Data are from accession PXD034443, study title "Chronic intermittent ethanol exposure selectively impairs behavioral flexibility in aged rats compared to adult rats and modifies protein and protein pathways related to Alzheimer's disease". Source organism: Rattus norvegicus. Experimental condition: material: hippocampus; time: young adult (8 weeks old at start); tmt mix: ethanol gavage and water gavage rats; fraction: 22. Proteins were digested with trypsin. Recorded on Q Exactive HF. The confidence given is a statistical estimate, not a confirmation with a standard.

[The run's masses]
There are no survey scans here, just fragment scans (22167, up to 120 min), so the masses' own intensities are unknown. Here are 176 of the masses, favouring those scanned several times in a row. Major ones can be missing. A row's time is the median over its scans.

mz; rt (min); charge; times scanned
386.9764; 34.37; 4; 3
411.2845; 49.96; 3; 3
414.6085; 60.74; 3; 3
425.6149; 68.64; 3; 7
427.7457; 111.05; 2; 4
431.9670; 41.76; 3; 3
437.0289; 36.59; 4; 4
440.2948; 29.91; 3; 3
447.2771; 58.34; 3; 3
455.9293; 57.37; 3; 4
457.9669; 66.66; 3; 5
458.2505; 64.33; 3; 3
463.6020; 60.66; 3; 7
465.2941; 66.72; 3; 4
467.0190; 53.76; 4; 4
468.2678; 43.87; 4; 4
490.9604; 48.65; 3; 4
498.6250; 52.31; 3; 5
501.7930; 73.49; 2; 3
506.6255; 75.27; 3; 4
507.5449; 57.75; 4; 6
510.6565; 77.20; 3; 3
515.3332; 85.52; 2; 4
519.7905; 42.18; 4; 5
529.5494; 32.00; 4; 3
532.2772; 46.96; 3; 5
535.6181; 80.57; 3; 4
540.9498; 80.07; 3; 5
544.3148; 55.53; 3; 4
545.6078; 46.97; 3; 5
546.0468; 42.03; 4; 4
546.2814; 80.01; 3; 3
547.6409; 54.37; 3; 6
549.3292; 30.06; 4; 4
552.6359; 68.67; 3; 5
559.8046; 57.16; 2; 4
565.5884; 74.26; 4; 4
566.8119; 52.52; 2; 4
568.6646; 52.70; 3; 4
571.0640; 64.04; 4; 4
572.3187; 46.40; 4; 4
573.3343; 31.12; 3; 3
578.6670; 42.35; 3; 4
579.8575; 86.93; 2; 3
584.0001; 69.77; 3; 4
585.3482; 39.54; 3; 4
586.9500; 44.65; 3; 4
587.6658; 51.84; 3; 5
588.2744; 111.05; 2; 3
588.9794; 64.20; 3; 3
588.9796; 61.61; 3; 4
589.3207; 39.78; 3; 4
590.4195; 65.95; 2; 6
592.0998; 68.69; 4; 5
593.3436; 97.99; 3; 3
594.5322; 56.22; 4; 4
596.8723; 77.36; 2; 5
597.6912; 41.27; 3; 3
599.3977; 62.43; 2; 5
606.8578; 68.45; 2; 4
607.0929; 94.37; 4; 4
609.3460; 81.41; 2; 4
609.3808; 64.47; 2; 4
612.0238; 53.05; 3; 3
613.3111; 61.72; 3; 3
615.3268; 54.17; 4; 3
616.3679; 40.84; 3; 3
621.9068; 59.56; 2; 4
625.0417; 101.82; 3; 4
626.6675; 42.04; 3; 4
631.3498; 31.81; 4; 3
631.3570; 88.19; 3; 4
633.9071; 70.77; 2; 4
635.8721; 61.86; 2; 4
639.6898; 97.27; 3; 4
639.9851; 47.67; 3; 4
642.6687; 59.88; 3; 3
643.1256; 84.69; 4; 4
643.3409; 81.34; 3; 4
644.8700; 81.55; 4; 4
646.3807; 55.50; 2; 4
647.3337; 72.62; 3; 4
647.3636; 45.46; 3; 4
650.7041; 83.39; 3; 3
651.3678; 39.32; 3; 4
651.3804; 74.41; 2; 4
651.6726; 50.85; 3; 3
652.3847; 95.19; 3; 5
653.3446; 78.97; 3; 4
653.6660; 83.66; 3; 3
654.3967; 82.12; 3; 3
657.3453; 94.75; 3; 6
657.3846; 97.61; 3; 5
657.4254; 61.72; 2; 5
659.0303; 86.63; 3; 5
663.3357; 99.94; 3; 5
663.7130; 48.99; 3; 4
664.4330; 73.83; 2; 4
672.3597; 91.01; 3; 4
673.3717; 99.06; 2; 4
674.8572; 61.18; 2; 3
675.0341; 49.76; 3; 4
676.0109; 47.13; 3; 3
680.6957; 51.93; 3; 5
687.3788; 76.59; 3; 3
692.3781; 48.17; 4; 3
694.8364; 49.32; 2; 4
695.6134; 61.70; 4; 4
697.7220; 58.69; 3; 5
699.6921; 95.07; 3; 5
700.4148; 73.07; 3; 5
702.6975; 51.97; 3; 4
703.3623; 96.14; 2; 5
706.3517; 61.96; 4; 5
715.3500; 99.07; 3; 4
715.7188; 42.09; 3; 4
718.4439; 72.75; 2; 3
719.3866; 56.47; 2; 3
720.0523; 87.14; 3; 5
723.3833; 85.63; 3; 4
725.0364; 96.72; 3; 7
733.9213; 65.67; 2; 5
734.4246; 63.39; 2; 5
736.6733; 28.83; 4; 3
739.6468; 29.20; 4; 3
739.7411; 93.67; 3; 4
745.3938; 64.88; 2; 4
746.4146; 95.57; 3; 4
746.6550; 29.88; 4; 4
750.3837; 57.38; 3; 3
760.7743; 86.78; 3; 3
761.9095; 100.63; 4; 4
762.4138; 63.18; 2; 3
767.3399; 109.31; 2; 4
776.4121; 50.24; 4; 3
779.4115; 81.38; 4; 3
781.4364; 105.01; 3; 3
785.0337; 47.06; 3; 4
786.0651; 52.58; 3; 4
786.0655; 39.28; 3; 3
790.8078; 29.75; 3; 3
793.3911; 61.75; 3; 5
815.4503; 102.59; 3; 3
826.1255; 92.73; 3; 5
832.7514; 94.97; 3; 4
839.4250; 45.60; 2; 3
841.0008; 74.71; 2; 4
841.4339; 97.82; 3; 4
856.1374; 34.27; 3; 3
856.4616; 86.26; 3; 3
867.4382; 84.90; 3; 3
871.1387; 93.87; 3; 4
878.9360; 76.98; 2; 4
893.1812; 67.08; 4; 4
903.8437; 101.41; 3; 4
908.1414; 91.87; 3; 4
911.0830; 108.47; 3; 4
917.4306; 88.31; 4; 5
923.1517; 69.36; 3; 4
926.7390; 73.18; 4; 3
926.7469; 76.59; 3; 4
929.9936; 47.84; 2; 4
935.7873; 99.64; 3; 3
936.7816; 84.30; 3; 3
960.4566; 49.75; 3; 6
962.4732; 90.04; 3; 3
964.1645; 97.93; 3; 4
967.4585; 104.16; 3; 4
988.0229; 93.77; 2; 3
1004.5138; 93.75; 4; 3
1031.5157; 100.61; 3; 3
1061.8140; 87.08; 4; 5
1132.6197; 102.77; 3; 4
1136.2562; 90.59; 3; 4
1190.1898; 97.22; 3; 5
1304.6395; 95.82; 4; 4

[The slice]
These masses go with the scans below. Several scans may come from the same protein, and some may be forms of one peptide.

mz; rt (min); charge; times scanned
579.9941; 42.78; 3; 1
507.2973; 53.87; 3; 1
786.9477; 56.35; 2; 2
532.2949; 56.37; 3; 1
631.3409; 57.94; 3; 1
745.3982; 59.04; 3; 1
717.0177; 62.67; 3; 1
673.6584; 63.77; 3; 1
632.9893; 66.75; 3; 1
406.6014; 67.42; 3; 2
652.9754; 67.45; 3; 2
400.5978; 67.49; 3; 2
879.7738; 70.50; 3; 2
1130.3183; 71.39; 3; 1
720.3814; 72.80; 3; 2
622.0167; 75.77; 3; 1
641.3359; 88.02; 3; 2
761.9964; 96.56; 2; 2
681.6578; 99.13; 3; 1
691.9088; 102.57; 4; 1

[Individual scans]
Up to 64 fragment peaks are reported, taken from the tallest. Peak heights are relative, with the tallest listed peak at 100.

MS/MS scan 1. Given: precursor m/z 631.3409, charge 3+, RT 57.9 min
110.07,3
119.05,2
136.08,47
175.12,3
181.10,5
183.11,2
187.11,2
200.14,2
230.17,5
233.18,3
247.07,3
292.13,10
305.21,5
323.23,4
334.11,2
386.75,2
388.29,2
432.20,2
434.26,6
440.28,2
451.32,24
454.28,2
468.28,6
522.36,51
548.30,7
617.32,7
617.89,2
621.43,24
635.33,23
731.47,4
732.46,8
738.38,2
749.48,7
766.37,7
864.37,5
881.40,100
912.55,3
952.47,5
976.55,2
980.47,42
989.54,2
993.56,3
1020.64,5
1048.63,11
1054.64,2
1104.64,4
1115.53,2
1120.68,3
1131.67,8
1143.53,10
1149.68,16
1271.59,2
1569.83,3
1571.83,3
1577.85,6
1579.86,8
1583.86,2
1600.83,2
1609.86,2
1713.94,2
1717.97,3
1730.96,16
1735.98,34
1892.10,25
Peak labels: {"y1+": 451.32, "y2+": 522.36, "y3+": 621.43, "y4+": 749.48, "y5+": 912.55, "b1+": 434.26, "b2+": 548.30, "b3+": 635.33, "b4+": 766.37, "b5+": 881.40, "b6+": 980.47, "b7+": 1143.53, "b8+": 1271.59, "y4-H2O+": 731.47, "y4-NH3+": 732.46, "b3-H2O+": 617.32, "b5-NH3+": 864.37, "a4+": 738.38, "a6+": 952.47, "a7+": 1115.53, "int MD": 247.07, "int YQ": 292.13, "int SMD": 334.11, "imm. Y": 136.08, "whole tag": 305.21}
Best candidate: (tmtpro)-ENSMDVYQVAK(tmtpro)
Match confidence: confident
From: Receptor-type tyrosine-protein phosphatase zeta (Ptprz1, Q62656)

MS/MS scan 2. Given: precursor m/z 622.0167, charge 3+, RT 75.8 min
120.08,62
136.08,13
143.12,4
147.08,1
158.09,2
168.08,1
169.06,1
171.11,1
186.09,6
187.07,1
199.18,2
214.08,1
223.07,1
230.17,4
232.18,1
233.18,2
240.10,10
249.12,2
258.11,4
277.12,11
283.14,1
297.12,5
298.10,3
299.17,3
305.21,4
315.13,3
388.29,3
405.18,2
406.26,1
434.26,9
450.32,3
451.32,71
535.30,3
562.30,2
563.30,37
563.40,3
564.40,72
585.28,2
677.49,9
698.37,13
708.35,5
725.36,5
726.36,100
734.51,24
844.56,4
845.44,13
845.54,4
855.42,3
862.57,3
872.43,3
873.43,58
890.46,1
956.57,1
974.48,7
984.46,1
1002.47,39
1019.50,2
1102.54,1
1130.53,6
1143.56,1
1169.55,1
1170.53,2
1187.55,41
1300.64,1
Peak labels: {"y1+": 451.32, "y2+": 564.40, "y3+": 677.49, "y4+": 734.51, "y5+": 862.57, "b1+": 434.26, "b2+": 563.30, "b3+": 726.36, "b4+": 873.43, "b5+": 1002.47, "b6+": 1130.53, "b7+": 1187.55, "b8+": 1300.64, "y5-NH3+": 845.54, "b3-H2O+": 708.35, "b4-H2O+": 855.42, "b5-H2O+": 984.46, "b7-H2O+": 1169.55, "b7-NH3+": 1170.53, "a1+": 406.26, "a2+": 535.30, "a3+": 698.37, "a4+": 845.44, "a5+": 974.48, "a6+": 1102.54, "int GL-CO": 143.12, "int QG-CO": 158.09, "int GL": 171.11, "int QG": 186.09, "int EQ-H2O": 240.10, "int FE-CO": 249.12, "int EQ": 258.11, "int FE": 277.12, "int EQG-H2O": 297.12, "int QGL": 299.17, "int EQG": 315.13, "int FEQ": 405.18, "imm. F": 120.08, "imm. Y": 136.08, "whole tag": 305.21}
Best candidate: (tmtpro)-EEYFEQGLLK(tmtpro)
Match confidence: confident
From: Receptor-type tyrosine-protein phosphatase zeta (Ptprz1, Q62656)

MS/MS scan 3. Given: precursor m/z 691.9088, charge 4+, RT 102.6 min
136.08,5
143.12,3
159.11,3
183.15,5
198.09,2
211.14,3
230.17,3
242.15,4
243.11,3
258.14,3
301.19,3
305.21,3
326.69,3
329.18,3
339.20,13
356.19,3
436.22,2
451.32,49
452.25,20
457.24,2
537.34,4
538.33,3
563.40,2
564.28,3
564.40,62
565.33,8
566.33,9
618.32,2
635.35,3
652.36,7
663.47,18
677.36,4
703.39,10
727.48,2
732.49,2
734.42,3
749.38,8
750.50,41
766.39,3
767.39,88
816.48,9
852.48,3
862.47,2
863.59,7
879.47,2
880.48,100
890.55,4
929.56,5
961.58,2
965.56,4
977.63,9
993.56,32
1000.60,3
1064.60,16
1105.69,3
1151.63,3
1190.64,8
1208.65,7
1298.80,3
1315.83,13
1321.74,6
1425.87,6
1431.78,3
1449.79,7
Peak labels: {"y1+": 451.32, "y2+": 564.40, "y3+": 663.47, "y4+": 750.50, "y5+": 863.59, "y6+": 977.63, "y7+": 1105.69, "y9+": 1315.83, "b1+": 452.25, "b2+": 565.33, "b3+": 652.36, "b4+": 767.39, "b5+": 880.48, "b6+": 993.56, "b7+": 1064.60, "b8+": 1151.63, "b9+": 1208.65, "b10+": 1321.74, "b11+": 1449.79, "y4-H2O+": 732.49, "y9-NH3+": 1298.80, "y10-H2O+": 1425.87, "b4-CH4SO+": 703.39, "b4-H2O+": 749.38, "b5-CH4SO+": 816.48, "b5-H2O+": 862.47, "b6-CH4SO+": 929.56, "b7-CH4SO+": 1000.60, "b9-H2O+": 1190.64, "b11-H2O+": 1431.78, "a2+": 537.34, "a5+": 852.48, "a6+": 965.56, "int PL-CO": 183.15, "int PL": 211.14, "int IQ": 242.15, "int QN": 243.11, "int SGI": 258.14, "int IASG": 329.18, "int IQP": 339.20, "int LQN": 356.19, "int PLQNL": 566.33, "whole tag": 305.21}
Best candidate: (tmtpro)-M(ox)ISDLIASGIQPLQNLSVLK(tmtpro)
Match confidence: confident
From: Maleylacetoacetate isomerase (Gstz1, P57113)

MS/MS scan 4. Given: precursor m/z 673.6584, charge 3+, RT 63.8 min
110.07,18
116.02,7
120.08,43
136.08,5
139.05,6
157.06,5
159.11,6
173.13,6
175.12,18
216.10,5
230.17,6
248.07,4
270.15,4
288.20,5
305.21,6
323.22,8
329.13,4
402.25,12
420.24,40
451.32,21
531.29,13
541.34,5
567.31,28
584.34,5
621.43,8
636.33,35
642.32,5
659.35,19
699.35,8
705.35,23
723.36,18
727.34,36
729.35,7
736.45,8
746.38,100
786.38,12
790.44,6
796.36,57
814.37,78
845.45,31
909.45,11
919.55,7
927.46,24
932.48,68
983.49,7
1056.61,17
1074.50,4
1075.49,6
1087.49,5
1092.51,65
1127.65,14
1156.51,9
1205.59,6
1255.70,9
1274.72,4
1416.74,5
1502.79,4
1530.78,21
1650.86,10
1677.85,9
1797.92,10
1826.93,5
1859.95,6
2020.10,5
Peak labels: {"y1+": 175.12, "y2+": 288.20, "y3+": 402.25, "y4+": 531.29, "y5+": 659.35, "y6+": 746.38, "y7+": 845.45, "y8+": 932.48, "y9+": 1092.51, "y10+": 1205.59, "b1+": 420.24, "b2+": 567.31, "b3+": 727.34, "b4+": 814.37, "b5+": 927.46, "b6+": 1087.49, "y5-NH3+": 642.32, "y6-NH3+": 729.35, "y9-H2O+": 1074.50, "y9-NH3+": 1075.49, "b4-H2O+": 796.36, "b5-H2O+": 909.45, "b7-H2O+": 1156.51, "a3+": 699.35, "a4+": 786.38, "int SQ": 216.10, "int C(cam)S": 248.07, "imm. F": 120.08, "whole tag": 305.21}
Best candidate: (tmtpro)-DFC(cam)SLC(cam)SVSQENLR
Match confidence: confident
From: E3 ubiquitin-protein ligase RNF34 (Rnf34, Q6AYH3)

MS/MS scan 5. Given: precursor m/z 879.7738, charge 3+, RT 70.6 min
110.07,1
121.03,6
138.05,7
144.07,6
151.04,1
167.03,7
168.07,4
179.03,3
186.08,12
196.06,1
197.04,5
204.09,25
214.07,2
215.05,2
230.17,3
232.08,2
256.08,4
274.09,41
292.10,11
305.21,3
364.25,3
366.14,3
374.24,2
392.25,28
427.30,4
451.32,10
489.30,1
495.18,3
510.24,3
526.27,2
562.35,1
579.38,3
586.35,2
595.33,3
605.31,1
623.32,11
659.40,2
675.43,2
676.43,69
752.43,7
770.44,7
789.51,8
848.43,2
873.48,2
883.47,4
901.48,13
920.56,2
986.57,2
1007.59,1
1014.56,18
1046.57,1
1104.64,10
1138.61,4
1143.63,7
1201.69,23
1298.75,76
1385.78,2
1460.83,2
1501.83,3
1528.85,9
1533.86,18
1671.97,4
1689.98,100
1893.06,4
Peak labels: {"y1+": 451.32, "y2+": 579.38, "y3+": 676.43, "y4+": 789.51, "y5+": 920.56, "y6+": 1007.59, "y7+": 1104.64, "y8+": 1201.69, "y9+": 1298.75, "b1+": 392.25, "b2+": 489.30, "b3+": 586.35, "b5+": 770.44, "b6+": 901.48, "b7+": 1014.56, "y2-NH3+": 562.35, "y3-NH3+": 659.40, "b5-H2O+": 752.43, "b6-H2O+": 883.47, "a1+": 364.25, "a6+": 873.48, "a7+": 986.57, "HexNAc fragment": 138.05, "HexNAc fragment": 144.07, "HexNAc-2H2O": 168.07, "HexNAc-H2O": 186.08, "HexNAc": 204.09, "NeuAc-H2O": 274.09, "NeuAc": 292.10, "HexHexNAc": 366.14, "Y0+": 1689.98, "Y1+": 1893.06, "int PPPSM": 510.24, "int PPSML": 526.27, "int PPPSML": 623.32, "whole tag": 305.21}
Best candidate: (tmtpro)-SPPPSMLPQK(tmtpro), carrying O-linked sugar of composition HexNAc1Hex1NeuAc2 (+947.323 Da) at an undetermined site
Match confidence: probable
From: Receptor-type tyrosine-protein phosphatase zeta (Ptprz1, Q62656)

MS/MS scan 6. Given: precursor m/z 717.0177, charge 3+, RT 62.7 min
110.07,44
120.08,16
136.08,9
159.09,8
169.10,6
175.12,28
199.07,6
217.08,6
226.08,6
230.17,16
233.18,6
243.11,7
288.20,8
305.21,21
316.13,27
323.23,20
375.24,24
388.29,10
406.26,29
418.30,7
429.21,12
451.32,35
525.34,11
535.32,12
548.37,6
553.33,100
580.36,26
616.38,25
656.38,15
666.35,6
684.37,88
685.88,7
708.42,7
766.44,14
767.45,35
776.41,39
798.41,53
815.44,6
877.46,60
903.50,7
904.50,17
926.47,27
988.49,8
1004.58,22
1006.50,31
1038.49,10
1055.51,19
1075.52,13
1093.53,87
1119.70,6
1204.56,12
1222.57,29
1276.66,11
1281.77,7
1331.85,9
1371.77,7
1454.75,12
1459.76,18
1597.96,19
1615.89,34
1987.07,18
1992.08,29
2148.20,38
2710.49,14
Peak labels: {"y1+": 175.12, "y2+": 288.20, "y3+": 375.24, "y5+": 616.38, "y6+": 776.41, "y7+": 877.46, "y8+": 1006.50, "y9+": 1093.53, "y10+": 1222.57, "b1+": 406.26, "b2+": 553.33, "b3+": 684.37, "b4+": 798.41, "b5+": 926.47, "b6+": 1055.51, "y8-H2O+": 988.49, "y9-H2O+": 1075.52, "y10-H2O+": 1204.56, "b2-H2O+": 535.32, "b6-NH3+": 1038.49, "a2+": 525.34, "a3+": 656.38, "int ES-H2O": 199.07, "int ES": 217.08, "int NQ": 243.11, "imm. F": 120.08, "whole tag": 305.21}
Best candidate: (tmtpro)-TFMNQESETC(cam)LQSIR picked at isotope +1
Match confidence: confident
From: Lysosomal-trafficking regulator (Lyst, A0A8I6B436)

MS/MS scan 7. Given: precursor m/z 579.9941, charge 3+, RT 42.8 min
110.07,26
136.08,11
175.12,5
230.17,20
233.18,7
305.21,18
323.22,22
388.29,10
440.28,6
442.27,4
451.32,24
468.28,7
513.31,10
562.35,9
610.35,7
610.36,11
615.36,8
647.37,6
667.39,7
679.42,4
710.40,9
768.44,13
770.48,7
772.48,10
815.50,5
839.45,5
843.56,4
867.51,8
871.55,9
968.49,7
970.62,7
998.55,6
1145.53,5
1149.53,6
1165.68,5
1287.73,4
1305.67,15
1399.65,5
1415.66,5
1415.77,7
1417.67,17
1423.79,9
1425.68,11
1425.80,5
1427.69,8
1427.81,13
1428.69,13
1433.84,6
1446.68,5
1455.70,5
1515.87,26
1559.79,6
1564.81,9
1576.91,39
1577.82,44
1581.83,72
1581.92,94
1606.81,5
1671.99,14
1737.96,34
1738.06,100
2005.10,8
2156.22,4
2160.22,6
Peak labels: {"y1+": 451.32, "y3+": 770.48, "b1+": 468.28, "b3+": 710.40, "b4+": 839.45, "b5+": 968.49, "a1+": 440.28, "p+": 1737.96, "imm. Y": 136.08, "whole tag": 305.21}
Best candidate: (tmtpro)-YLEEEYRK(tmtpro)
Match confidence: probable
From: Lysosomal-trafficking regulator (Lyst, A0A8I6B436)

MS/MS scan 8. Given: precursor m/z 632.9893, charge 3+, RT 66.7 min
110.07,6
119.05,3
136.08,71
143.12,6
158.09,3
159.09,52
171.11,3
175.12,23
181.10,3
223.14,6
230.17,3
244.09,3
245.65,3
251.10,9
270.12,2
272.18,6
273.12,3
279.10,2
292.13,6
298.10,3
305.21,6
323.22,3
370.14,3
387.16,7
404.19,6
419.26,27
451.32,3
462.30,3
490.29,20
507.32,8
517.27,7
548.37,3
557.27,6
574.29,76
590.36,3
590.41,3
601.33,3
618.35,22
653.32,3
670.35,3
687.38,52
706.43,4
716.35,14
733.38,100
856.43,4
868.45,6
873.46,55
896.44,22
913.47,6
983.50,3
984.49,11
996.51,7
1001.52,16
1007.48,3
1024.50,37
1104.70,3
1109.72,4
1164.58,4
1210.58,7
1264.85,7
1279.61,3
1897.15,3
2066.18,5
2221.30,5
Peak labels: {"y1+": 175.12, "y3+": 404.19, "y4+": 517.27, "y5+": 574.29, "y6+": 687.38, "y7+": 873.46, "y8+": 1001.52, "y9+": 1164.58, "y10+": 1279.61, "b1+": 419.26, "b2+": 490.29, "b3+": 618.35, "b4+": 733.38, "b5+": 896.44, "b6+": 1024.50, "b7+": 1210.58, "y1-NH3+": 158.09, "y2-NH3+": 273.12, "y3-NH3+": 387.16, "y5-NH3+": 557.27, "y6-NH3+": 670.35, "y7-NH3+": 856.43, "y8-H2O+": 983.50, "y8-NH3+": 984.49, "b3-NH3+": 601.33, "b4-NH3+": 716.35, "b6-NH3+": 1007.48, "a2+": 462.30, "a3+": 590.36, "a5+": 868.45, "a6+": 996.51, "int IG-CO": 143.12, "int IG": 171.11, "int QD": 244.09, "int DY-CO": 251.10, "int DY": 279.10, "int YQ": 292.13, "imm. Y": 136.08, "imm. W": 159.09, "whole tag": 305.21}
Best candidate: (tmtpro)-NAQDYQWIGLNDR
Match confidence: confident
From: Aggrecan core protein (Acan, P07897)

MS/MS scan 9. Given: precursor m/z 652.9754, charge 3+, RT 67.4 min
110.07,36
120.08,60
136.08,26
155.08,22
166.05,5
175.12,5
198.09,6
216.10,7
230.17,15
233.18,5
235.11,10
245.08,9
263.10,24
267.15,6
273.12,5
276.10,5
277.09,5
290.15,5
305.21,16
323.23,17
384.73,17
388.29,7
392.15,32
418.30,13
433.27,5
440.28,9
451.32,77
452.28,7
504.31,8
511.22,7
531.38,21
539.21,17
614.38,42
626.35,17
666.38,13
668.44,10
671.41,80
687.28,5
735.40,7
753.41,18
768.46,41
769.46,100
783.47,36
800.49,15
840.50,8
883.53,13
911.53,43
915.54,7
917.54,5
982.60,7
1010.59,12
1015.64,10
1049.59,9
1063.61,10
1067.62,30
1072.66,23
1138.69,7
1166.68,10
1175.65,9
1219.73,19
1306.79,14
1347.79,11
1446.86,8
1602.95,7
Peak labels: {"y1+": 451.32, "y2+": 614.38, "y3+": 671.41, "y4+": 768.46, "y4++": 384.73, "b2+": 263.10, "b3+": 392.15, "b4+": 539.21, "a2+": 235.11, "a4+": 511.22, "int SQG": 273.12, "imm. F": 120.08, "imm. Y": 136.08, "whole tag": 305.21}
Best candidate: FDEFFSQGC(cam)APGYK(tmtpro)
Match confidence: confident
From: Serotransferrin (Tf, P12346)

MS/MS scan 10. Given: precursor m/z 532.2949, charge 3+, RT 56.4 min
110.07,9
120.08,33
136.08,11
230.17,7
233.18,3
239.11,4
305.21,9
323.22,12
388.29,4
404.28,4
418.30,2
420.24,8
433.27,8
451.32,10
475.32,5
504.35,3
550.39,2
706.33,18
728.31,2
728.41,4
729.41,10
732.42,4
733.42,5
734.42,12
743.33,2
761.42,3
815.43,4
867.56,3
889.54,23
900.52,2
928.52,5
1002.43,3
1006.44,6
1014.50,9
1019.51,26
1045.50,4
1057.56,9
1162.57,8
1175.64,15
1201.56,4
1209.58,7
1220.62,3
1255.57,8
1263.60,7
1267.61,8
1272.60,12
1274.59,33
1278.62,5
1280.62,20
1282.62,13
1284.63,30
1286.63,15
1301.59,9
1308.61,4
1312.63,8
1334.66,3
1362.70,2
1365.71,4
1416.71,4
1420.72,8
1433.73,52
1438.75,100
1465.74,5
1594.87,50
Peak labels: no ion series assigned
Best candidate: no confident match

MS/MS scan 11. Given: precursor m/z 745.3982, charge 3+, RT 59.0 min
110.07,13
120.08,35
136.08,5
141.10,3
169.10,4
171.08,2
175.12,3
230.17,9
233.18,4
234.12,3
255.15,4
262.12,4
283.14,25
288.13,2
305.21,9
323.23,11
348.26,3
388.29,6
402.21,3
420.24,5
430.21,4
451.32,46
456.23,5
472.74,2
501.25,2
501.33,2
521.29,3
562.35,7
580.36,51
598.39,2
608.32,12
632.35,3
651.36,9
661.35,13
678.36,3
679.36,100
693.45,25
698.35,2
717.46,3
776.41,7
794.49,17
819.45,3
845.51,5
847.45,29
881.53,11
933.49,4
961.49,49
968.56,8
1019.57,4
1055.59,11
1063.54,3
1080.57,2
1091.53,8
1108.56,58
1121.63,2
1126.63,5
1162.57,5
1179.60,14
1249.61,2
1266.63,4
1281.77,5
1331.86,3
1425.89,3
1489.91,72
Peak labels: {"y1+": 451.32, "y2+": 580.36, "y3+": 693.45, "y4+": 794.49, "y5+": 881.53, "y6+": 968.56, "y7+": 1055.59, "y8+": 1126.63, "b1+": 420.24, "b2+": 521.29, "b3+": 608.32, "b4+": 679.36, "b5+": 776.41, "b6+": 847.45, "b7+": 961.49, "b8+": 1108.56, "b9+": 1179.60, "b10+": 1266.63, "y2-H2O+": 562.35, "b4-H2O+": 661.35, "b8-NH3+": 1091.53, "b9-NH3+": 1162.57, "b10-NH3+": 1249.61, "a4+": 651.36, "a6+": 819.45, "a7+": 933.49, "a8+": 1080.57, "int AP-CO": 141.10, "int AP": 169.10, "int NF-CO": 234.12, "int NF": 262.12, "int PAN": 283.14, "int PANF": 430.21, "int PANFA": 501.25, "imm. F": 120.08, "whole tag": 305.21}
Best candidate: (tmtpro)-DTSAPANFASSSTLEK(tmtpro)
Match confidence: confident
From: PRKC apoptosis WT1 regulator protein (Pawr, Q62627)

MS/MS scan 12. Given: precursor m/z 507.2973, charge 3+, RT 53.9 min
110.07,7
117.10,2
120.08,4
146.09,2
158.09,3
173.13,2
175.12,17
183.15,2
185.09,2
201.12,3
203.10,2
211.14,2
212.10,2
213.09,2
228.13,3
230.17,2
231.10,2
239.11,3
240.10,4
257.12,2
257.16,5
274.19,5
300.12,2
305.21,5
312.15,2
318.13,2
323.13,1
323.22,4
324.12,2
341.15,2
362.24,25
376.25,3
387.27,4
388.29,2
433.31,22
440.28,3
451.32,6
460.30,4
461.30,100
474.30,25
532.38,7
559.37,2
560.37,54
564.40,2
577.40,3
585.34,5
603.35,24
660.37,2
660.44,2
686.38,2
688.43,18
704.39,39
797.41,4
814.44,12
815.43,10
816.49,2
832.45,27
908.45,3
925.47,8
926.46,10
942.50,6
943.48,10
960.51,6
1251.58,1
Peak labels: {"y1+": 175.12, "y2+": 274.19, "y3+": 387.27, "y4+": 474.30, "y5+": 603.35, "y6+": 704.39, "y7+": 832.45, "y8+": 960.51, "b1+": 362.24, "b2+": 461.30, "b3+": 560.37, "b4+": 688.43, "b5+": 816.49, "y1-NH3+": 158.09, "y2-NH3+": 257.16, "y5-H2O+": 585.34, "y6-H2O+": 686.38, "y7-H2O+": 814.44, "y7-NH3+": 815.43, "y8-H2O+": 942.50, "y8-NH3+": 943.48, "a2+": 433.31, "a3+": 532.38, "a4+": 660.44, "int SL-CO": 173.13, "int SL": 201.12, "int TE-CO": 203.10, "int TE-H2O": 213.09, "int VQ": 228.13, "int TE": 231.10, "int QQ": 257.12, "int TES-H2O": 300.12, "int TES": 318.13, "whole tag": 305.21}
Best candidate: (tmtpro)-GVVQQTESLVR
Match confidence: confident
From: HECT-type E3 ubiquitin transferase (Hecw2, D4ADD3)

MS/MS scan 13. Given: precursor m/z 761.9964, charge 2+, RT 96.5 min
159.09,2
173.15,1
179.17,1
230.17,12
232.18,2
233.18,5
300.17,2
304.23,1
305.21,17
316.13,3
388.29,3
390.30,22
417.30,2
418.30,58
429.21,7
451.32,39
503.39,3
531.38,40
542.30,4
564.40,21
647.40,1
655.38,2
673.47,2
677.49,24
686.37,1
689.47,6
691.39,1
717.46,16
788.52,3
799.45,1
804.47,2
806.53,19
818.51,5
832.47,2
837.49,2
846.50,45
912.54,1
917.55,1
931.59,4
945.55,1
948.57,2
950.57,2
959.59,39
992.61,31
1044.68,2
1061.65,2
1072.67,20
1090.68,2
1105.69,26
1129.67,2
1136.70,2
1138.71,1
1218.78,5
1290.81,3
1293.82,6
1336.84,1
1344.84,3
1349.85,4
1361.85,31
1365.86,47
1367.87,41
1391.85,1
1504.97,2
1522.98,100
Peak labels: {"y1+": 451.32, "y2+": 564.40, "y3+": 677.49, "y4+": 806.53, "y5+": 992.61, "y6+": 1105.69, "b1+": 418.30, "b2+": 531.38, "b3+": 717.46, "b4+": 846.50, "b5+": 959.59, "b6+": 1072.67, "y4-H2O+": 788.52, "a1+": 390.30, "a2+": 503.39, "a3+": 689.47, "a4+": 818.51, "a5+": 931.59, "a6+": 1044.68, "p+": 1522.98, "int IW": 300.17, "int WE": 316.13, "int IWE": 429.21, "int IWEI": 542.30, "imm. W": 159.09, "whole tag": 305.21}
Best candidate: (tmtpro)-LIWEILK(tmtpro)
Match confidence: likely
Other contenders: (tmtpro)-IIWELIK(tmtpro) - unlikely
From: Serotransferrin (Tf, P12346) (or a close relative)

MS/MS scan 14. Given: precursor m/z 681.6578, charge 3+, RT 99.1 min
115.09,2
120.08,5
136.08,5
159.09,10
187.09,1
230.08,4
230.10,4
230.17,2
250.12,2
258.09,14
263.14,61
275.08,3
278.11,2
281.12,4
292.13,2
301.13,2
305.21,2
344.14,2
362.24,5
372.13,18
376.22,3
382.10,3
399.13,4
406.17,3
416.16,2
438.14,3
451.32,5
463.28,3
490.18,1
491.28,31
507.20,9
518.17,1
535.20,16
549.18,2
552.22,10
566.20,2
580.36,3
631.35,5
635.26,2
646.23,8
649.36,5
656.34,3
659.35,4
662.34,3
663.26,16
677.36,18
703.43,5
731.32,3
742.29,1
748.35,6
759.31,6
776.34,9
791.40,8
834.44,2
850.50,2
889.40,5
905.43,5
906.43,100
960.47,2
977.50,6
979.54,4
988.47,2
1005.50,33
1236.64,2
Peak labels: {"y2+": 263.14, "y3+": 376.22, "b1+": 362.24, "b2+": 491.28, "b3+": 677.36, "b4+": 791.40, "b5+": 906.43, "b6+": 1005.50, "b3-H2O+": 659.35, "b5-NH3+": 889.40, "b6-NH3+": 988.47, "a2+": 463.28, "a3+": 649.36, "a6+": 977.50, "int ND": 230.08, "int PC(cam)-CO": 230.10, "int NY-CO": 250.12, "int PC(cam)": 258.09, "int C(cam)N": 275.08, "int NY": 278.11, "int YQ": 292.13, "int WN": 301.13, "int PC(cam)N": 372.13, "int NYQ": 406.17, "int WND": 416.16, "int C(cam)NY": 438.14, "int PC(cam)NY": 535.20, "int C(cam)NYQ": 566.20, "int PC(cam)NYQ": 663.26, "int PC(cam)NYQL": 776.34, "imm. F": 120.08, "imm. Y": 136.08, "imm. W": 159.09, "whole tag": 305.21}
Best candidate: (tmtpro)-GEWNDVPC(cam)NYQLPF
Match confidence: confident
From: Aggrecan core protein (Acan, P07897)

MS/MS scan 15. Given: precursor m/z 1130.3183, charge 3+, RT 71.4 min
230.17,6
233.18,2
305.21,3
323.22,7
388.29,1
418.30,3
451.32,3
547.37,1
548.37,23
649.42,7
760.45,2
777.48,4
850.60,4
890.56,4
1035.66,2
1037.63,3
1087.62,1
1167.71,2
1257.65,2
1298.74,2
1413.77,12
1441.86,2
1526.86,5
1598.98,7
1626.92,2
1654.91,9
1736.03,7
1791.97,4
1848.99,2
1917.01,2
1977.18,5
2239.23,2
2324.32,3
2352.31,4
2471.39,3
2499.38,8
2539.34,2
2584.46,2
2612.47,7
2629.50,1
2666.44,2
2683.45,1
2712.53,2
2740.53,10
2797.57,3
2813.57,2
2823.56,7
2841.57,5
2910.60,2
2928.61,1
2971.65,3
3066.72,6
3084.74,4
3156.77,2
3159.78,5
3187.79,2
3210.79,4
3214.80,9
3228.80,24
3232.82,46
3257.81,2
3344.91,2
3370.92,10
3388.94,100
Peak labels: no ion series assigned
Best candidate: unassigned

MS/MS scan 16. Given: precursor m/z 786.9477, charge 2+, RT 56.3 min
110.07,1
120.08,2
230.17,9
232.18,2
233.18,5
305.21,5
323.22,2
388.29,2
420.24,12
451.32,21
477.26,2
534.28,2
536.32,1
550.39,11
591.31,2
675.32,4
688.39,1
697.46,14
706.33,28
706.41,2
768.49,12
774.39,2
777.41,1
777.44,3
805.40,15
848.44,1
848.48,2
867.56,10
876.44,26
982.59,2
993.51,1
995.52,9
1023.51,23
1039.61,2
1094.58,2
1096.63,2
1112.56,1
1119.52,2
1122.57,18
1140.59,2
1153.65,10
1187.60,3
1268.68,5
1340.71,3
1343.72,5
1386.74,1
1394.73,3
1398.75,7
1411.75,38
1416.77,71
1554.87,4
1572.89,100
Peak labels: {"y1+": 451.32, "y2+": 550.39, "y3+": 697.46, "y4+": 768.49, "y5+": 867.56, "y6+": 982.59, "y7+": 1039.61, "y8+": 1096.63, "y9+": 1153.65, "b1+": 420.24, "b2+": 477.26, "b3+": 534.28, "b4+": 591.31, "b5+": 706.33, "b6+": 805.40, "b7+": 876.44, "b8+": 1023.51, "b9+": 1122.57, "a6+": 777.41, "a7+": 848.44, "a8+": 995.52, "a9+": 1094.58, "p+": 1572.89, "imm. F": 120.08, "whole tag": 305.21}
Best candidate: (tmtpro)-DGGGDVAFVK(tmtpro)
Match confidence: confident
From: Serotransferrin (Tf, P12346)

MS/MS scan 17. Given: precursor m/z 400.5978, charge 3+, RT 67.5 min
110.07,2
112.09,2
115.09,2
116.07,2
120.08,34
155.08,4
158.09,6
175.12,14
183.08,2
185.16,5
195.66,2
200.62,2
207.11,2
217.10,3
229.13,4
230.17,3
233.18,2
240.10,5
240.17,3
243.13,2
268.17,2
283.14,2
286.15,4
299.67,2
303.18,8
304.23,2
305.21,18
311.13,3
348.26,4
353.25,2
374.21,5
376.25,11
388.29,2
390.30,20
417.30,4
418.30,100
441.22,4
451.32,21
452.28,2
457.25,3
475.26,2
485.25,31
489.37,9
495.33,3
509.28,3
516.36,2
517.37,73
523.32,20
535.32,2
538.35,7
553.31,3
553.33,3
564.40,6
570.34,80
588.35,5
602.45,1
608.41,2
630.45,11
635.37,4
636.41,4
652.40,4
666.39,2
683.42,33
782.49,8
Peak labels: {"y1+": 175.12, "y3+": 303.18, "y4+": 374.21, "y5+": 457.25, "y5++": 229.13, "y6+": 570.34, "y7+": 683.42, "y8+": 782.49, "b1+": 418.30, "b2+": 517.37, "b3+": 630.45, "y1-NH3+": 158.09, "y3-NH3+": 286.15, "y6-NH3+": 553.31, "y7-NH3+": 666.39, "a1+": 390.30, "a2+": 489.37, "a3+": 602.45, "int T(-h2o)A": 155.08, "int IT(-h2o)A": 268.17, "int T(-h2o)AGA": 283.14, "imm. R-NH3": 112.09, "whole tag": 305.21}
Best candidate: (tmtpro)-LVIIT(-h2o)AGAR
Match confidence: possible
From: L-lactate dehydrogenase A chain (Ldha, P04642) (or a close relative), if the peptide is right

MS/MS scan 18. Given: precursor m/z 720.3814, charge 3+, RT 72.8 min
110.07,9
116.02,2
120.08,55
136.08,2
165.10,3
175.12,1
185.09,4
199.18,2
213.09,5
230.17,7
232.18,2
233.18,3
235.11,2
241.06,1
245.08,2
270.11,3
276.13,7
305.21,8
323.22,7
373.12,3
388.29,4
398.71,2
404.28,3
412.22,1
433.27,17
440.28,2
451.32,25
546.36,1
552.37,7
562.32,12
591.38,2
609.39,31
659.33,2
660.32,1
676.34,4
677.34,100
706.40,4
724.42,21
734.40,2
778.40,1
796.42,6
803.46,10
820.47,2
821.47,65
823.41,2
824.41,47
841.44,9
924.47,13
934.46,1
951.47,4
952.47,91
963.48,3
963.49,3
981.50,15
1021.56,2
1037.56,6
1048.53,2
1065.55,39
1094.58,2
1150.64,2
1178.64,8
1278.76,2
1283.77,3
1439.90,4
Peak labels: {"y1+": 451.32, "y2+": 552.37, "y3+": 609.39, "y4+": 724.42, "y5+": 821.47, "y6+": 981.50, "y7+": 1094.58, "b1+": 433.27, "b2+": 562.32, "b3+": 677.34, "b4+": 824.41, "b5+": 952.47, "b6+": 1065.55, "b7+": 1178.64, "y3-H2O+": 591.38, "y4-H2O+": 706.40, "y5-H2O+": 803.46, "y6-H2O+": 963.49, "b3-H2O+": 659.33, "b5-H2O+": 934.46, "b6-NH3+": 1048.53, "a4+": 796.42, "a5+": 924.47, "a6+": 1037.56, "a7+": 1150.64, "int PD-CO": 185.09, "int PD": 213.09, "int ED": 245.08, "int PDG": 270.11, "int FQ": 276.13, "int C(cam)PD": 373.12, "imm. F": 120.08, "whole tag": 305.21}
Best candidate: (tmtpro)-QEDFQLLC(cam)PDGTK(tmtpro)
Match confidence: confident
From: Serotransferrin (Tf, P12346)

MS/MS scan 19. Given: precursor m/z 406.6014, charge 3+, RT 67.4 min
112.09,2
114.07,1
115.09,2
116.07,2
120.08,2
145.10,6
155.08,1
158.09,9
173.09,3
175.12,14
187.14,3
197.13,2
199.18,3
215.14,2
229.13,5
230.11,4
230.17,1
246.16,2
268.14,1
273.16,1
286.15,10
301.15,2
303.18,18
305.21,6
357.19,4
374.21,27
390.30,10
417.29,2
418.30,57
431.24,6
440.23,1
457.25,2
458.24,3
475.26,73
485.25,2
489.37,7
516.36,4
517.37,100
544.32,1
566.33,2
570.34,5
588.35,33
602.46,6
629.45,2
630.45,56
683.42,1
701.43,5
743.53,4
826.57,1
Peak labels: {"y1+": 175.12, "y2+": 246.16, "y3+": 303.18, "y4+": 374.21, "y5+": 475.26, "y6+": 588.35, "y7+": 701.43, "b1+": 418.30, "b2+": 517.37, "b3+": 630.45, "b4+": 743.53, "y1-NH3+": 158.09, "y2-NH3+": 229.13, "y3-NH3+": 286.15, "y4-NH3+": 357.19, "y5-H2O+": 457.25, "y5-NH3+": 458.24, "y6-H2O+": 570.34, "y7-H2O+": 683.42, "b5-H2O+": 826.57, "a1+": 390.30, "a2+": 489.37, "a3+": 602.46, "int TA-CO": 145.10, "int TA-H2O": 155.08, "int TA": 173.09, "int IT-CO": 187.14, "int IT-H2O": 197.13, "int IT": 215.14, "int TAG": 230.11, "int TAGA": 301.15, "imm. R-NH3": 112.09, "whole tag": 305.21}
Best candidate: (tmtpro)-LVIITAGAR
Match confidence: confident
From: L-lactate dehydrogenase A chain (Ldha, P04642) (or a close relative)

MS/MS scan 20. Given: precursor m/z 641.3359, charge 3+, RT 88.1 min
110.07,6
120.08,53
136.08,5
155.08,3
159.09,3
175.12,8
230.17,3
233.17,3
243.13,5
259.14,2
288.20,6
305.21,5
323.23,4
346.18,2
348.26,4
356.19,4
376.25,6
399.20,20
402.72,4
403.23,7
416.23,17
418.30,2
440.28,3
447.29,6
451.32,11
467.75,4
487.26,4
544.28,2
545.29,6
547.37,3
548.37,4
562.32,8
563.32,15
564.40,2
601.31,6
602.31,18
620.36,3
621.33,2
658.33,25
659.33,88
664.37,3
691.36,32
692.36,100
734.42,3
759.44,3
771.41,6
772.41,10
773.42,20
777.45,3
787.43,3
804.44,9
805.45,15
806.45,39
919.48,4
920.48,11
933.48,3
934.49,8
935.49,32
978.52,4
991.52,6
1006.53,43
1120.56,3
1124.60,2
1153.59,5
Peak labels: {"y1+": 175.12, "y4+": 416.23, "y5+": 487.26, "y6+": 544.28, "y7+": 601.31, "y8+": 658.33, "y9+": 771.41, "b1+": 376.25, "b2+": 447.29, "b3+": 562.32, "b4+": 691.36, "b5+": 804.44, "b6+": 933.48, "y4-NH3+": 399.20, "a1+": 348.26, "imm. F": 120.08, "whole tag": 305.21}
Best candidate: (tmtpro)-AADELEAFLGGGAPGSR
Match confidence: confident
From: Rab-like protein 6 (Rabl6, A6JT87)

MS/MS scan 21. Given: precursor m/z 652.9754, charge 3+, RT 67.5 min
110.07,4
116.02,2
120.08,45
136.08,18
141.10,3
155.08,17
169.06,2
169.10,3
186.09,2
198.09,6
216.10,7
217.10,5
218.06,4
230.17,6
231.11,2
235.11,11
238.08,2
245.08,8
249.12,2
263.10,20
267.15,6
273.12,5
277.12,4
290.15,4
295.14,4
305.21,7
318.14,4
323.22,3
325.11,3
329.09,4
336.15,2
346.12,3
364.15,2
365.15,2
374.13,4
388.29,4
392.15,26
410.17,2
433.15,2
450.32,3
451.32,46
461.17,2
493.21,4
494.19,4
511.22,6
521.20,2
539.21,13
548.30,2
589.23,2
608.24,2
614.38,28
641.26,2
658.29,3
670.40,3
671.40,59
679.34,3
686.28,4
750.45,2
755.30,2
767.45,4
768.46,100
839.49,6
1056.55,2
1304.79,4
Same precursor as scan 9 and at about the same time. Shared peaks include scan 9's b2+, b3+, b4+, y1+, y2+, y3+ and y4+.
Peak labels: {"y1+": 451.32, "y2+": 614.38, "y3+": 671.40, "y4+": 768.46, "y5+": 839.49, "y7+": 1056.55, "b2+": 263.10, "b3+": 392.15, "b4+": 539.21, "b5+": 686.28, "y4-H2O+": 750.45, "b3-H2O+": 374.13, "b4-H2O+": 521.20, "b6-H2O+": 755.30, "a2+": 235.11, "a3+": 364.15, "a4+": 511.22, "a5+": 658.29, "int AP-CO": 141.10, "int PG": 155.08, "int AP": 169.10, "int QG": 186.09, "int SQ-H2O": 198.09, "int SQ": 216.10, "int GC(cam)": 218.06, "int DE": 245.08, "int EF-CO": 249.12, "int FF-CO": 267.15, "int SQG": 273.12, "int EF": 277.12, "int FF": 295.14, "int PGY": 318.14, "int QGC(cam)": 346.12, "int SQGC(cam)": 433.15, "imm. F": 120.08, "imm. Y": 136.08, "whole tag": 305.21}
Best candidate: FDEFFSQGC(cam)APGYK(tmtpro)
Match confidence: confident
From: Serotransferrin (Tf, P12346)

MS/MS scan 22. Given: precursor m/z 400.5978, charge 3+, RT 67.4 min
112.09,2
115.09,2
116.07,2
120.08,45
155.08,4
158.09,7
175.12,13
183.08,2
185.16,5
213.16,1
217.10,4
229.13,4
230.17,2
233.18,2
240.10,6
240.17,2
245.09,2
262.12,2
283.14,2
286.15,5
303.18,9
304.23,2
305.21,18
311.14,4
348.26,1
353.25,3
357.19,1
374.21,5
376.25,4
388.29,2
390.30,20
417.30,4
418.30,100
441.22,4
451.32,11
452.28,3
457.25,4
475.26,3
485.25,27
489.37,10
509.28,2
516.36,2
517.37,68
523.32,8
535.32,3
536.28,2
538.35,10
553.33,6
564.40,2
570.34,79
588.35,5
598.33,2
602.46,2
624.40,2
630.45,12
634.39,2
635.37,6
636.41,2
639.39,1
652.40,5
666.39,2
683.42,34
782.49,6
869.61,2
Compared with scan 19, the neutral mass is about 18.01 Da lighter. Recurring here: that scan's b1+, b2+, b3+, y1+, y3+ and y4+. Shifted by that mass: that scan's y5+ to 457.25, y6+ to 570.34, y7+ to 683.42.
Peak labels: {"y1+": 175.12, "y3+": 303.18, "y4+": 374.21, "y5+": 457.25, "y5++": 229.13, "y6+": 570.34, "y7+": 683.42, "y8+": 782.49, "b1+": 418.30, "b2+": 517.37, "b3+": 630.45, "y1-NH3+": 158.09, "y3-NH3+": 286.15, "y4-NH3+": 357.19, "y7-NH3+": 666.39, "a1+": 390.30, "a2+": 489.37, "a3+": 602.46, "int T(-h2o)A": 155.08, "int VI-CO": 185.16, "int VI": 213.16, "int T(-h2o)AGA": 283.14, "imm. R-NH3": 112.09, "whole tag": 305.21}
Best candidate: (tmtpro)-LVIIT(-h2o)AGAR
Match confidence: possible
From: L-lactate dehydrogenase A chain (Ldha, P04642) (or a close relative), if the peptide is right

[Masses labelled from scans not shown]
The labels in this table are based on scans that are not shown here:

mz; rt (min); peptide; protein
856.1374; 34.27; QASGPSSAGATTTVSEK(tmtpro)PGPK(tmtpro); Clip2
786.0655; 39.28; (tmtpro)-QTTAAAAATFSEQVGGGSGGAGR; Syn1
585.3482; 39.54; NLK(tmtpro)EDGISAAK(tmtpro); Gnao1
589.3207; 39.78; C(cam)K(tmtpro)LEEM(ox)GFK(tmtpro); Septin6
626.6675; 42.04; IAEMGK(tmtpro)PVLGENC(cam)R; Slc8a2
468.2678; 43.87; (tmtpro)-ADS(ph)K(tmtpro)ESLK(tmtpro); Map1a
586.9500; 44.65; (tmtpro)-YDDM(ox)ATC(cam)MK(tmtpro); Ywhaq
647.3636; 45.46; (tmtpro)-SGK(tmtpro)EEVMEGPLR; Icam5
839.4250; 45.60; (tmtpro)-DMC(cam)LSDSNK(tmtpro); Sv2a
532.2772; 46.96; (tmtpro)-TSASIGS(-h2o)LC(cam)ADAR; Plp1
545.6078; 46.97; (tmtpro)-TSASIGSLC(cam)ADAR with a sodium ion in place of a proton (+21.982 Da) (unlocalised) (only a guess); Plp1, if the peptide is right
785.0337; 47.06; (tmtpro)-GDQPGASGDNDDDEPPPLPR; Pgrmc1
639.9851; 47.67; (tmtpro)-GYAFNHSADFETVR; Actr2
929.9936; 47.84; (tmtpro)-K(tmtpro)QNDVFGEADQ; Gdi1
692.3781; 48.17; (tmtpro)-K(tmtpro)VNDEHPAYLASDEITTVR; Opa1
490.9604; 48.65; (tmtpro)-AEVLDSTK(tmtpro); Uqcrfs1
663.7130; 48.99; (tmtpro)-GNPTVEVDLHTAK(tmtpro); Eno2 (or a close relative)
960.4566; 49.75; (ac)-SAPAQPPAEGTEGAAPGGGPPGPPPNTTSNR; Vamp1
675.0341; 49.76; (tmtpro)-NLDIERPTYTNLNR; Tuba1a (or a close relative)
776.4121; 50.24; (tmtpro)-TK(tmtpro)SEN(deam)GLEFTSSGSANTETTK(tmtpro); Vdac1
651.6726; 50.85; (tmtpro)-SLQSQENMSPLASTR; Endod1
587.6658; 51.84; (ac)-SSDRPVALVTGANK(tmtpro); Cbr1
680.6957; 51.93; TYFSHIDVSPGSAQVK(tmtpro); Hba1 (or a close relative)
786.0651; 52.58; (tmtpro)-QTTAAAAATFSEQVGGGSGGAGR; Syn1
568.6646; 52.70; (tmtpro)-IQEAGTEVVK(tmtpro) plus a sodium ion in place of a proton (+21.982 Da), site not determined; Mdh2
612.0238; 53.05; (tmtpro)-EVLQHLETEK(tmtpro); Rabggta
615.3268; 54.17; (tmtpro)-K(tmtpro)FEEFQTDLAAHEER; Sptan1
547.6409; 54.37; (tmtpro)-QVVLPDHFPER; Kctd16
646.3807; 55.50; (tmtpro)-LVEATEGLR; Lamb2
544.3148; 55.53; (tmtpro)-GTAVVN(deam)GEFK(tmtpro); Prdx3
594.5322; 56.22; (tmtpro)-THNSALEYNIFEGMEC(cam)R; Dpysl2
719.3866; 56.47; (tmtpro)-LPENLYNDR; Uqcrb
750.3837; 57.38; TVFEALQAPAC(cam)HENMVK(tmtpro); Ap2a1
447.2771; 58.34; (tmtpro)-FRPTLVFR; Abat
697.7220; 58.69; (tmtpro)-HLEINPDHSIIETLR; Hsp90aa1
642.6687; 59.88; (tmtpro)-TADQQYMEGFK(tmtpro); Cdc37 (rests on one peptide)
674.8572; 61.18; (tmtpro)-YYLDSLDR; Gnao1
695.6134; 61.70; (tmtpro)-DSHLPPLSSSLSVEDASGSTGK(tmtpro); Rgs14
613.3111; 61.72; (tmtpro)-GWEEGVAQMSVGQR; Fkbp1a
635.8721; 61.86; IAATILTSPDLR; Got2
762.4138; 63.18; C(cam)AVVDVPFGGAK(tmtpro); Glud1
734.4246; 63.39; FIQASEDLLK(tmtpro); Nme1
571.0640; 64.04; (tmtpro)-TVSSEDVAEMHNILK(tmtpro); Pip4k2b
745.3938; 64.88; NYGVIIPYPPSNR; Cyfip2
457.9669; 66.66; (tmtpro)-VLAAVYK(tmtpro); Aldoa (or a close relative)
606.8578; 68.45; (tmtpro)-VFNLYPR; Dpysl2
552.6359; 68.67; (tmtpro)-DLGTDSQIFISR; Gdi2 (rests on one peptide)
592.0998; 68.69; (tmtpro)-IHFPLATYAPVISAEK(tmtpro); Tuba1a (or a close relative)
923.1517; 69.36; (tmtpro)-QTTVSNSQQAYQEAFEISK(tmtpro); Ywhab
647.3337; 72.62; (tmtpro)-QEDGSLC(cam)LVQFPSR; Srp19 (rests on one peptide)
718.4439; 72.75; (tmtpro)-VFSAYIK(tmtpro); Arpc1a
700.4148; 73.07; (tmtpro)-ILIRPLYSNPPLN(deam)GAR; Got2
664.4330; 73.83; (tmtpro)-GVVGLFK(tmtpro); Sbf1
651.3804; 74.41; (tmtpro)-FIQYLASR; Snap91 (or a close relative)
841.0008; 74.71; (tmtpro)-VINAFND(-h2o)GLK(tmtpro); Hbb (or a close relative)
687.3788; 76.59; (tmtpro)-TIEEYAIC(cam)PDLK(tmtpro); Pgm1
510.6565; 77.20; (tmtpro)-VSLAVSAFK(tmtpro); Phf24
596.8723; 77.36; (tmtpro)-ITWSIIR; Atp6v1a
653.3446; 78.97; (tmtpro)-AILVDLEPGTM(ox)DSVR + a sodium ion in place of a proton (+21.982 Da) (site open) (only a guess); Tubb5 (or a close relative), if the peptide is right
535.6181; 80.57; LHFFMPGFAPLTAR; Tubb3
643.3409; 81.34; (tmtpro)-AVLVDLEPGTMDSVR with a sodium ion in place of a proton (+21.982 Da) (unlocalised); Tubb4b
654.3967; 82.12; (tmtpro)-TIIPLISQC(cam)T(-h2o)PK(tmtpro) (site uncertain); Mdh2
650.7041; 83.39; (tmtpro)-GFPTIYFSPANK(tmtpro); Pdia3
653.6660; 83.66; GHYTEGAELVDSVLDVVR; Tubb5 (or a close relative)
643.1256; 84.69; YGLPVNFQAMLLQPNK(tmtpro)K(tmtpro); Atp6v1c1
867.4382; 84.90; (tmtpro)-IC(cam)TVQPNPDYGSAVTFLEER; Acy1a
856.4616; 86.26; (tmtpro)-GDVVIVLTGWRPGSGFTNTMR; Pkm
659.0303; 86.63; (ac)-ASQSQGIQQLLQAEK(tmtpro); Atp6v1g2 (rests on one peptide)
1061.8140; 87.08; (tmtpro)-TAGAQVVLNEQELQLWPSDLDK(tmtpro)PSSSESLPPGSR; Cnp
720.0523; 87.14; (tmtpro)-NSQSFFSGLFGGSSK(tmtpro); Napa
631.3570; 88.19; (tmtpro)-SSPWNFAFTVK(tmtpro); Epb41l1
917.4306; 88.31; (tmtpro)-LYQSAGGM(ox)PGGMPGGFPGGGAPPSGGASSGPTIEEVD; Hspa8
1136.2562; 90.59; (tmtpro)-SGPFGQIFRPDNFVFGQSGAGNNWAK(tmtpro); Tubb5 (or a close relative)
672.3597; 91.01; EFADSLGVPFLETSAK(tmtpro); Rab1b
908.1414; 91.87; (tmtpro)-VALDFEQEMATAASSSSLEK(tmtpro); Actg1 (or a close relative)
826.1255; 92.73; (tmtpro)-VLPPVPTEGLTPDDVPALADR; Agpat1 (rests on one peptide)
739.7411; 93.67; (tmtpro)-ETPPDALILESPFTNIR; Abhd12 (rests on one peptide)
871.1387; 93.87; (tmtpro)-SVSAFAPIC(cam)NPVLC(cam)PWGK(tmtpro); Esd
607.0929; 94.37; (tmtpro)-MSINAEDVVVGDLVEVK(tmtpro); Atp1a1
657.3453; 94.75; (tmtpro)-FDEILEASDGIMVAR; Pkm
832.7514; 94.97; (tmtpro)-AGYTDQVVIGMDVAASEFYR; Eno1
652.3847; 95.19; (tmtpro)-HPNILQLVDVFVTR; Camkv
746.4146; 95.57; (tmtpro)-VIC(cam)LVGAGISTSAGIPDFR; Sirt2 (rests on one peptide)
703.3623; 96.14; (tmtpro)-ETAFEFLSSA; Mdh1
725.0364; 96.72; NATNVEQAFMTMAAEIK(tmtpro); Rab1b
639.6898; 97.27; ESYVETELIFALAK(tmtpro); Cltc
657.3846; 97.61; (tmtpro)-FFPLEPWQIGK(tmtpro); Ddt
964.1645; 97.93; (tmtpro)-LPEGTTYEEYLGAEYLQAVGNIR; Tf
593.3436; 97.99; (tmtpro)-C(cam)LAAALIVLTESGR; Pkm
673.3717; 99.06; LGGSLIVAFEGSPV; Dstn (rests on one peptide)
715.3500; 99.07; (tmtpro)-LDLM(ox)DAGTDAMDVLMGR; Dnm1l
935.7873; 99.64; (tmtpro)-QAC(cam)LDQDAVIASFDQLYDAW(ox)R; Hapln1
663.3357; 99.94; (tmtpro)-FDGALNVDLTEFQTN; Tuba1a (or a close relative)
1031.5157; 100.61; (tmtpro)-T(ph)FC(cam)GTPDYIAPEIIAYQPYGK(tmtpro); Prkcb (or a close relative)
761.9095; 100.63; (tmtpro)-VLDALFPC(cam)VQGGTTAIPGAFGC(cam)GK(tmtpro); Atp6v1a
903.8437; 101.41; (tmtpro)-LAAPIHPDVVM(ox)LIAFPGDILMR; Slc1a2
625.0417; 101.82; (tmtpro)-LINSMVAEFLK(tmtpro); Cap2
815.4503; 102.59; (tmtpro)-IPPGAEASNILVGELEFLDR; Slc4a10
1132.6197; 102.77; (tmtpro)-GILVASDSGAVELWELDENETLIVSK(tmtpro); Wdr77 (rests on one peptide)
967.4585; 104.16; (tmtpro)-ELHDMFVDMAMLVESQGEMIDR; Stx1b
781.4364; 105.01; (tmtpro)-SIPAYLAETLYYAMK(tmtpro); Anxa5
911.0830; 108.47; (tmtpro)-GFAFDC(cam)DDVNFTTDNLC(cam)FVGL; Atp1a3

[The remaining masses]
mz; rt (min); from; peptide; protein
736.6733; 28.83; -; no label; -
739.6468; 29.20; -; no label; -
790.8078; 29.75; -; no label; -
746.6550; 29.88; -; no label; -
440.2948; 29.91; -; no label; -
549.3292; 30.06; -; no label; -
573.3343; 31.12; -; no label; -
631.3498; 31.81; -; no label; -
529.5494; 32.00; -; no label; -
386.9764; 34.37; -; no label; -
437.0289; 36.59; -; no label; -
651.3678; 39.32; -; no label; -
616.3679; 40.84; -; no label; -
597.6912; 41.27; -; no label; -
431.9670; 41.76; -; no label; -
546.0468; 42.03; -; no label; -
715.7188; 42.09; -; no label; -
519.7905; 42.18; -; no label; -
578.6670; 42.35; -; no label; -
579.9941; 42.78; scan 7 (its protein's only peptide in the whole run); (tmtpro)-YLEEEYRK(tmtpro); Lyst (rests on one peptide)
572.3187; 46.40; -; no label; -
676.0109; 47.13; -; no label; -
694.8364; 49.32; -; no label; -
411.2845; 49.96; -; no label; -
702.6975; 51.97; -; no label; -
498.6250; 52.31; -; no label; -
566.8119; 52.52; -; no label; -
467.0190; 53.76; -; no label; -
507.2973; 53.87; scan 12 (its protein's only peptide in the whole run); (tmtpro)-GVVQQTESLVR; Hecw2 (rests on one peptide)
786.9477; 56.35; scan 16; (tmtpro)-DGGGDVAFVK(tmtpro); Tf
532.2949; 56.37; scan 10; no label; -
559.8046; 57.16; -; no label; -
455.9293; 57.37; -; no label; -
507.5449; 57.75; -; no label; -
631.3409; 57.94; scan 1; (tmtpro)-ENSMDVYQVAK(tmtpro); Ptprz1
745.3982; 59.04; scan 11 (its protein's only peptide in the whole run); (tmtpro)-DTSAPANFASSSTLEK(tmtpro); Pawr (rests on one peptide)
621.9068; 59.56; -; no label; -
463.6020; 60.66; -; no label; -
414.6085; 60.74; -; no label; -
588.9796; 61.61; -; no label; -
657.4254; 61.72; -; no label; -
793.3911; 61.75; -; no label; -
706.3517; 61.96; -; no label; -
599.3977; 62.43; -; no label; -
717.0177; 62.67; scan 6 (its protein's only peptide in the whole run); (tmtpro)-TFMNQESETC(cam)LQSIR picked at isotope +1; Lyst (rests on one peptide)
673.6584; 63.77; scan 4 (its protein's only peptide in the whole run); (tmtpro)-DFC(cam)SLC(cam)SVSQENLR; Rnf34 (rests on one peptide)
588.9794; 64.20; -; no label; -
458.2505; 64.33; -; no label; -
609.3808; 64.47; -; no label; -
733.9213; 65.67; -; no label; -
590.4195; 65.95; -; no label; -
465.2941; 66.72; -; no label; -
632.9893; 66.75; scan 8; (tmtpro)-NAQDYQWIGLNDR; Acan
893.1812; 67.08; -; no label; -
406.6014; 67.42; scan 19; (tmtpro)-LVIITAGAR; Ldha (or a close relative)
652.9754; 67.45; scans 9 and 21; FDEFFSQGC(cam)APGYK(tmtpro); Tf
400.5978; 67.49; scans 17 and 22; (tmtpro)-LVIIT(-h2o)AGAR (uncertain); Ldha (or a close relative), if the peptide is right
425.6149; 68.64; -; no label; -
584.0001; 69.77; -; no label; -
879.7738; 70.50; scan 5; (tmtpro)-SPPPSMLPQK(tmtpro) with O-linked sugar of composition HexNAc1Hex1NeuAc2 (+947.323 Da); the site is not settled; Ptprz1
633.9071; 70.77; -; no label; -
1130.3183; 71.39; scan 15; no label; -
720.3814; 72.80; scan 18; (tmtpro)-QEDFQLLC(cam)PDGTK(tmtpro); Tf
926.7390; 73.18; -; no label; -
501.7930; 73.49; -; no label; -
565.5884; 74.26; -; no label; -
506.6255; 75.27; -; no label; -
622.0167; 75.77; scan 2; (tmtpro)-EEYFEQGLLK(tmtpro); Ptprz1
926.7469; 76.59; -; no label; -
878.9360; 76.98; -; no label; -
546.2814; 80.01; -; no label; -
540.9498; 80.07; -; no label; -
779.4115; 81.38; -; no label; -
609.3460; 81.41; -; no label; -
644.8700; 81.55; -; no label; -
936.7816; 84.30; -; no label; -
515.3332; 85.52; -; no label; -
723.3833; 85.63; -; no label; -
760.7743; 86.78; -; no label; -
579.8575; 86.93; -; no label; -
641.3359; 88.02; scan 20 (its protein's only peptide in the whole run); (tmtpro)-AADELEAFLGGGAPGSR; Rabl6 (rests on one peptide)
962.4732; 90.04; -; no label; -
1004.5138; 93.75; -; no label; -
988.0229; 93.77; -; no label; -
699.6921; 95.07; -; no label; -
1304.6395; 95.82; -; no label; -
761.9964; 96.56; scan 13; (tmtpro)-LIWEILK(tmtpro) (I or L uncertain); Tf (or a close relative)
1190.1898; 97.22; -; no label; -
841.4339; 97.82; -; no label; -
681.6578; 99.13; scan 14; (tmtpro)-GEWNDVPC(cam)NYQLPF; Acan
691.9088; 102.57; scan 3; (tmtpro)-M(ox)ISDLIASGIQPLQNLSVLK(tmtpro); Gstz1
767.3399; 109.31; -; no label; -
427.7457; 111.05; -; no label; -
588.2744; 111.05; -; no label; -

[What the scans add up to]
- Scans 1, 2 and 5: 3 peptides of Receptor-type tyrosine-protein phosphatase zeta (Ptprz1, Q62656). These scans cover residues 1274-1283, 1506-1515 and 2247-2257 of its 2316 residues.
- Scans 6 and 7: 2 peptides of Lysosomal-trafficking regulator (Lyst, A0A8I6B436). These scans cover residues 1083-1097 and 3249-3256 of its 3840 residues.
- Scans 8 and 14: 2 peptides of Aggrecan core protein (Acan, P07897). These scans cover residues 1964-1976 and 2019-2032 of its 2124 residues.
- Scans 9, 13, 16, 18 and 21: 4 peptides of Serotransferrin (Tf, P12346). These scans cover residues 216-225, 281-287, 497-510 and 575-587 of its 698 residues. 1 of the peptides could also come from a close relative.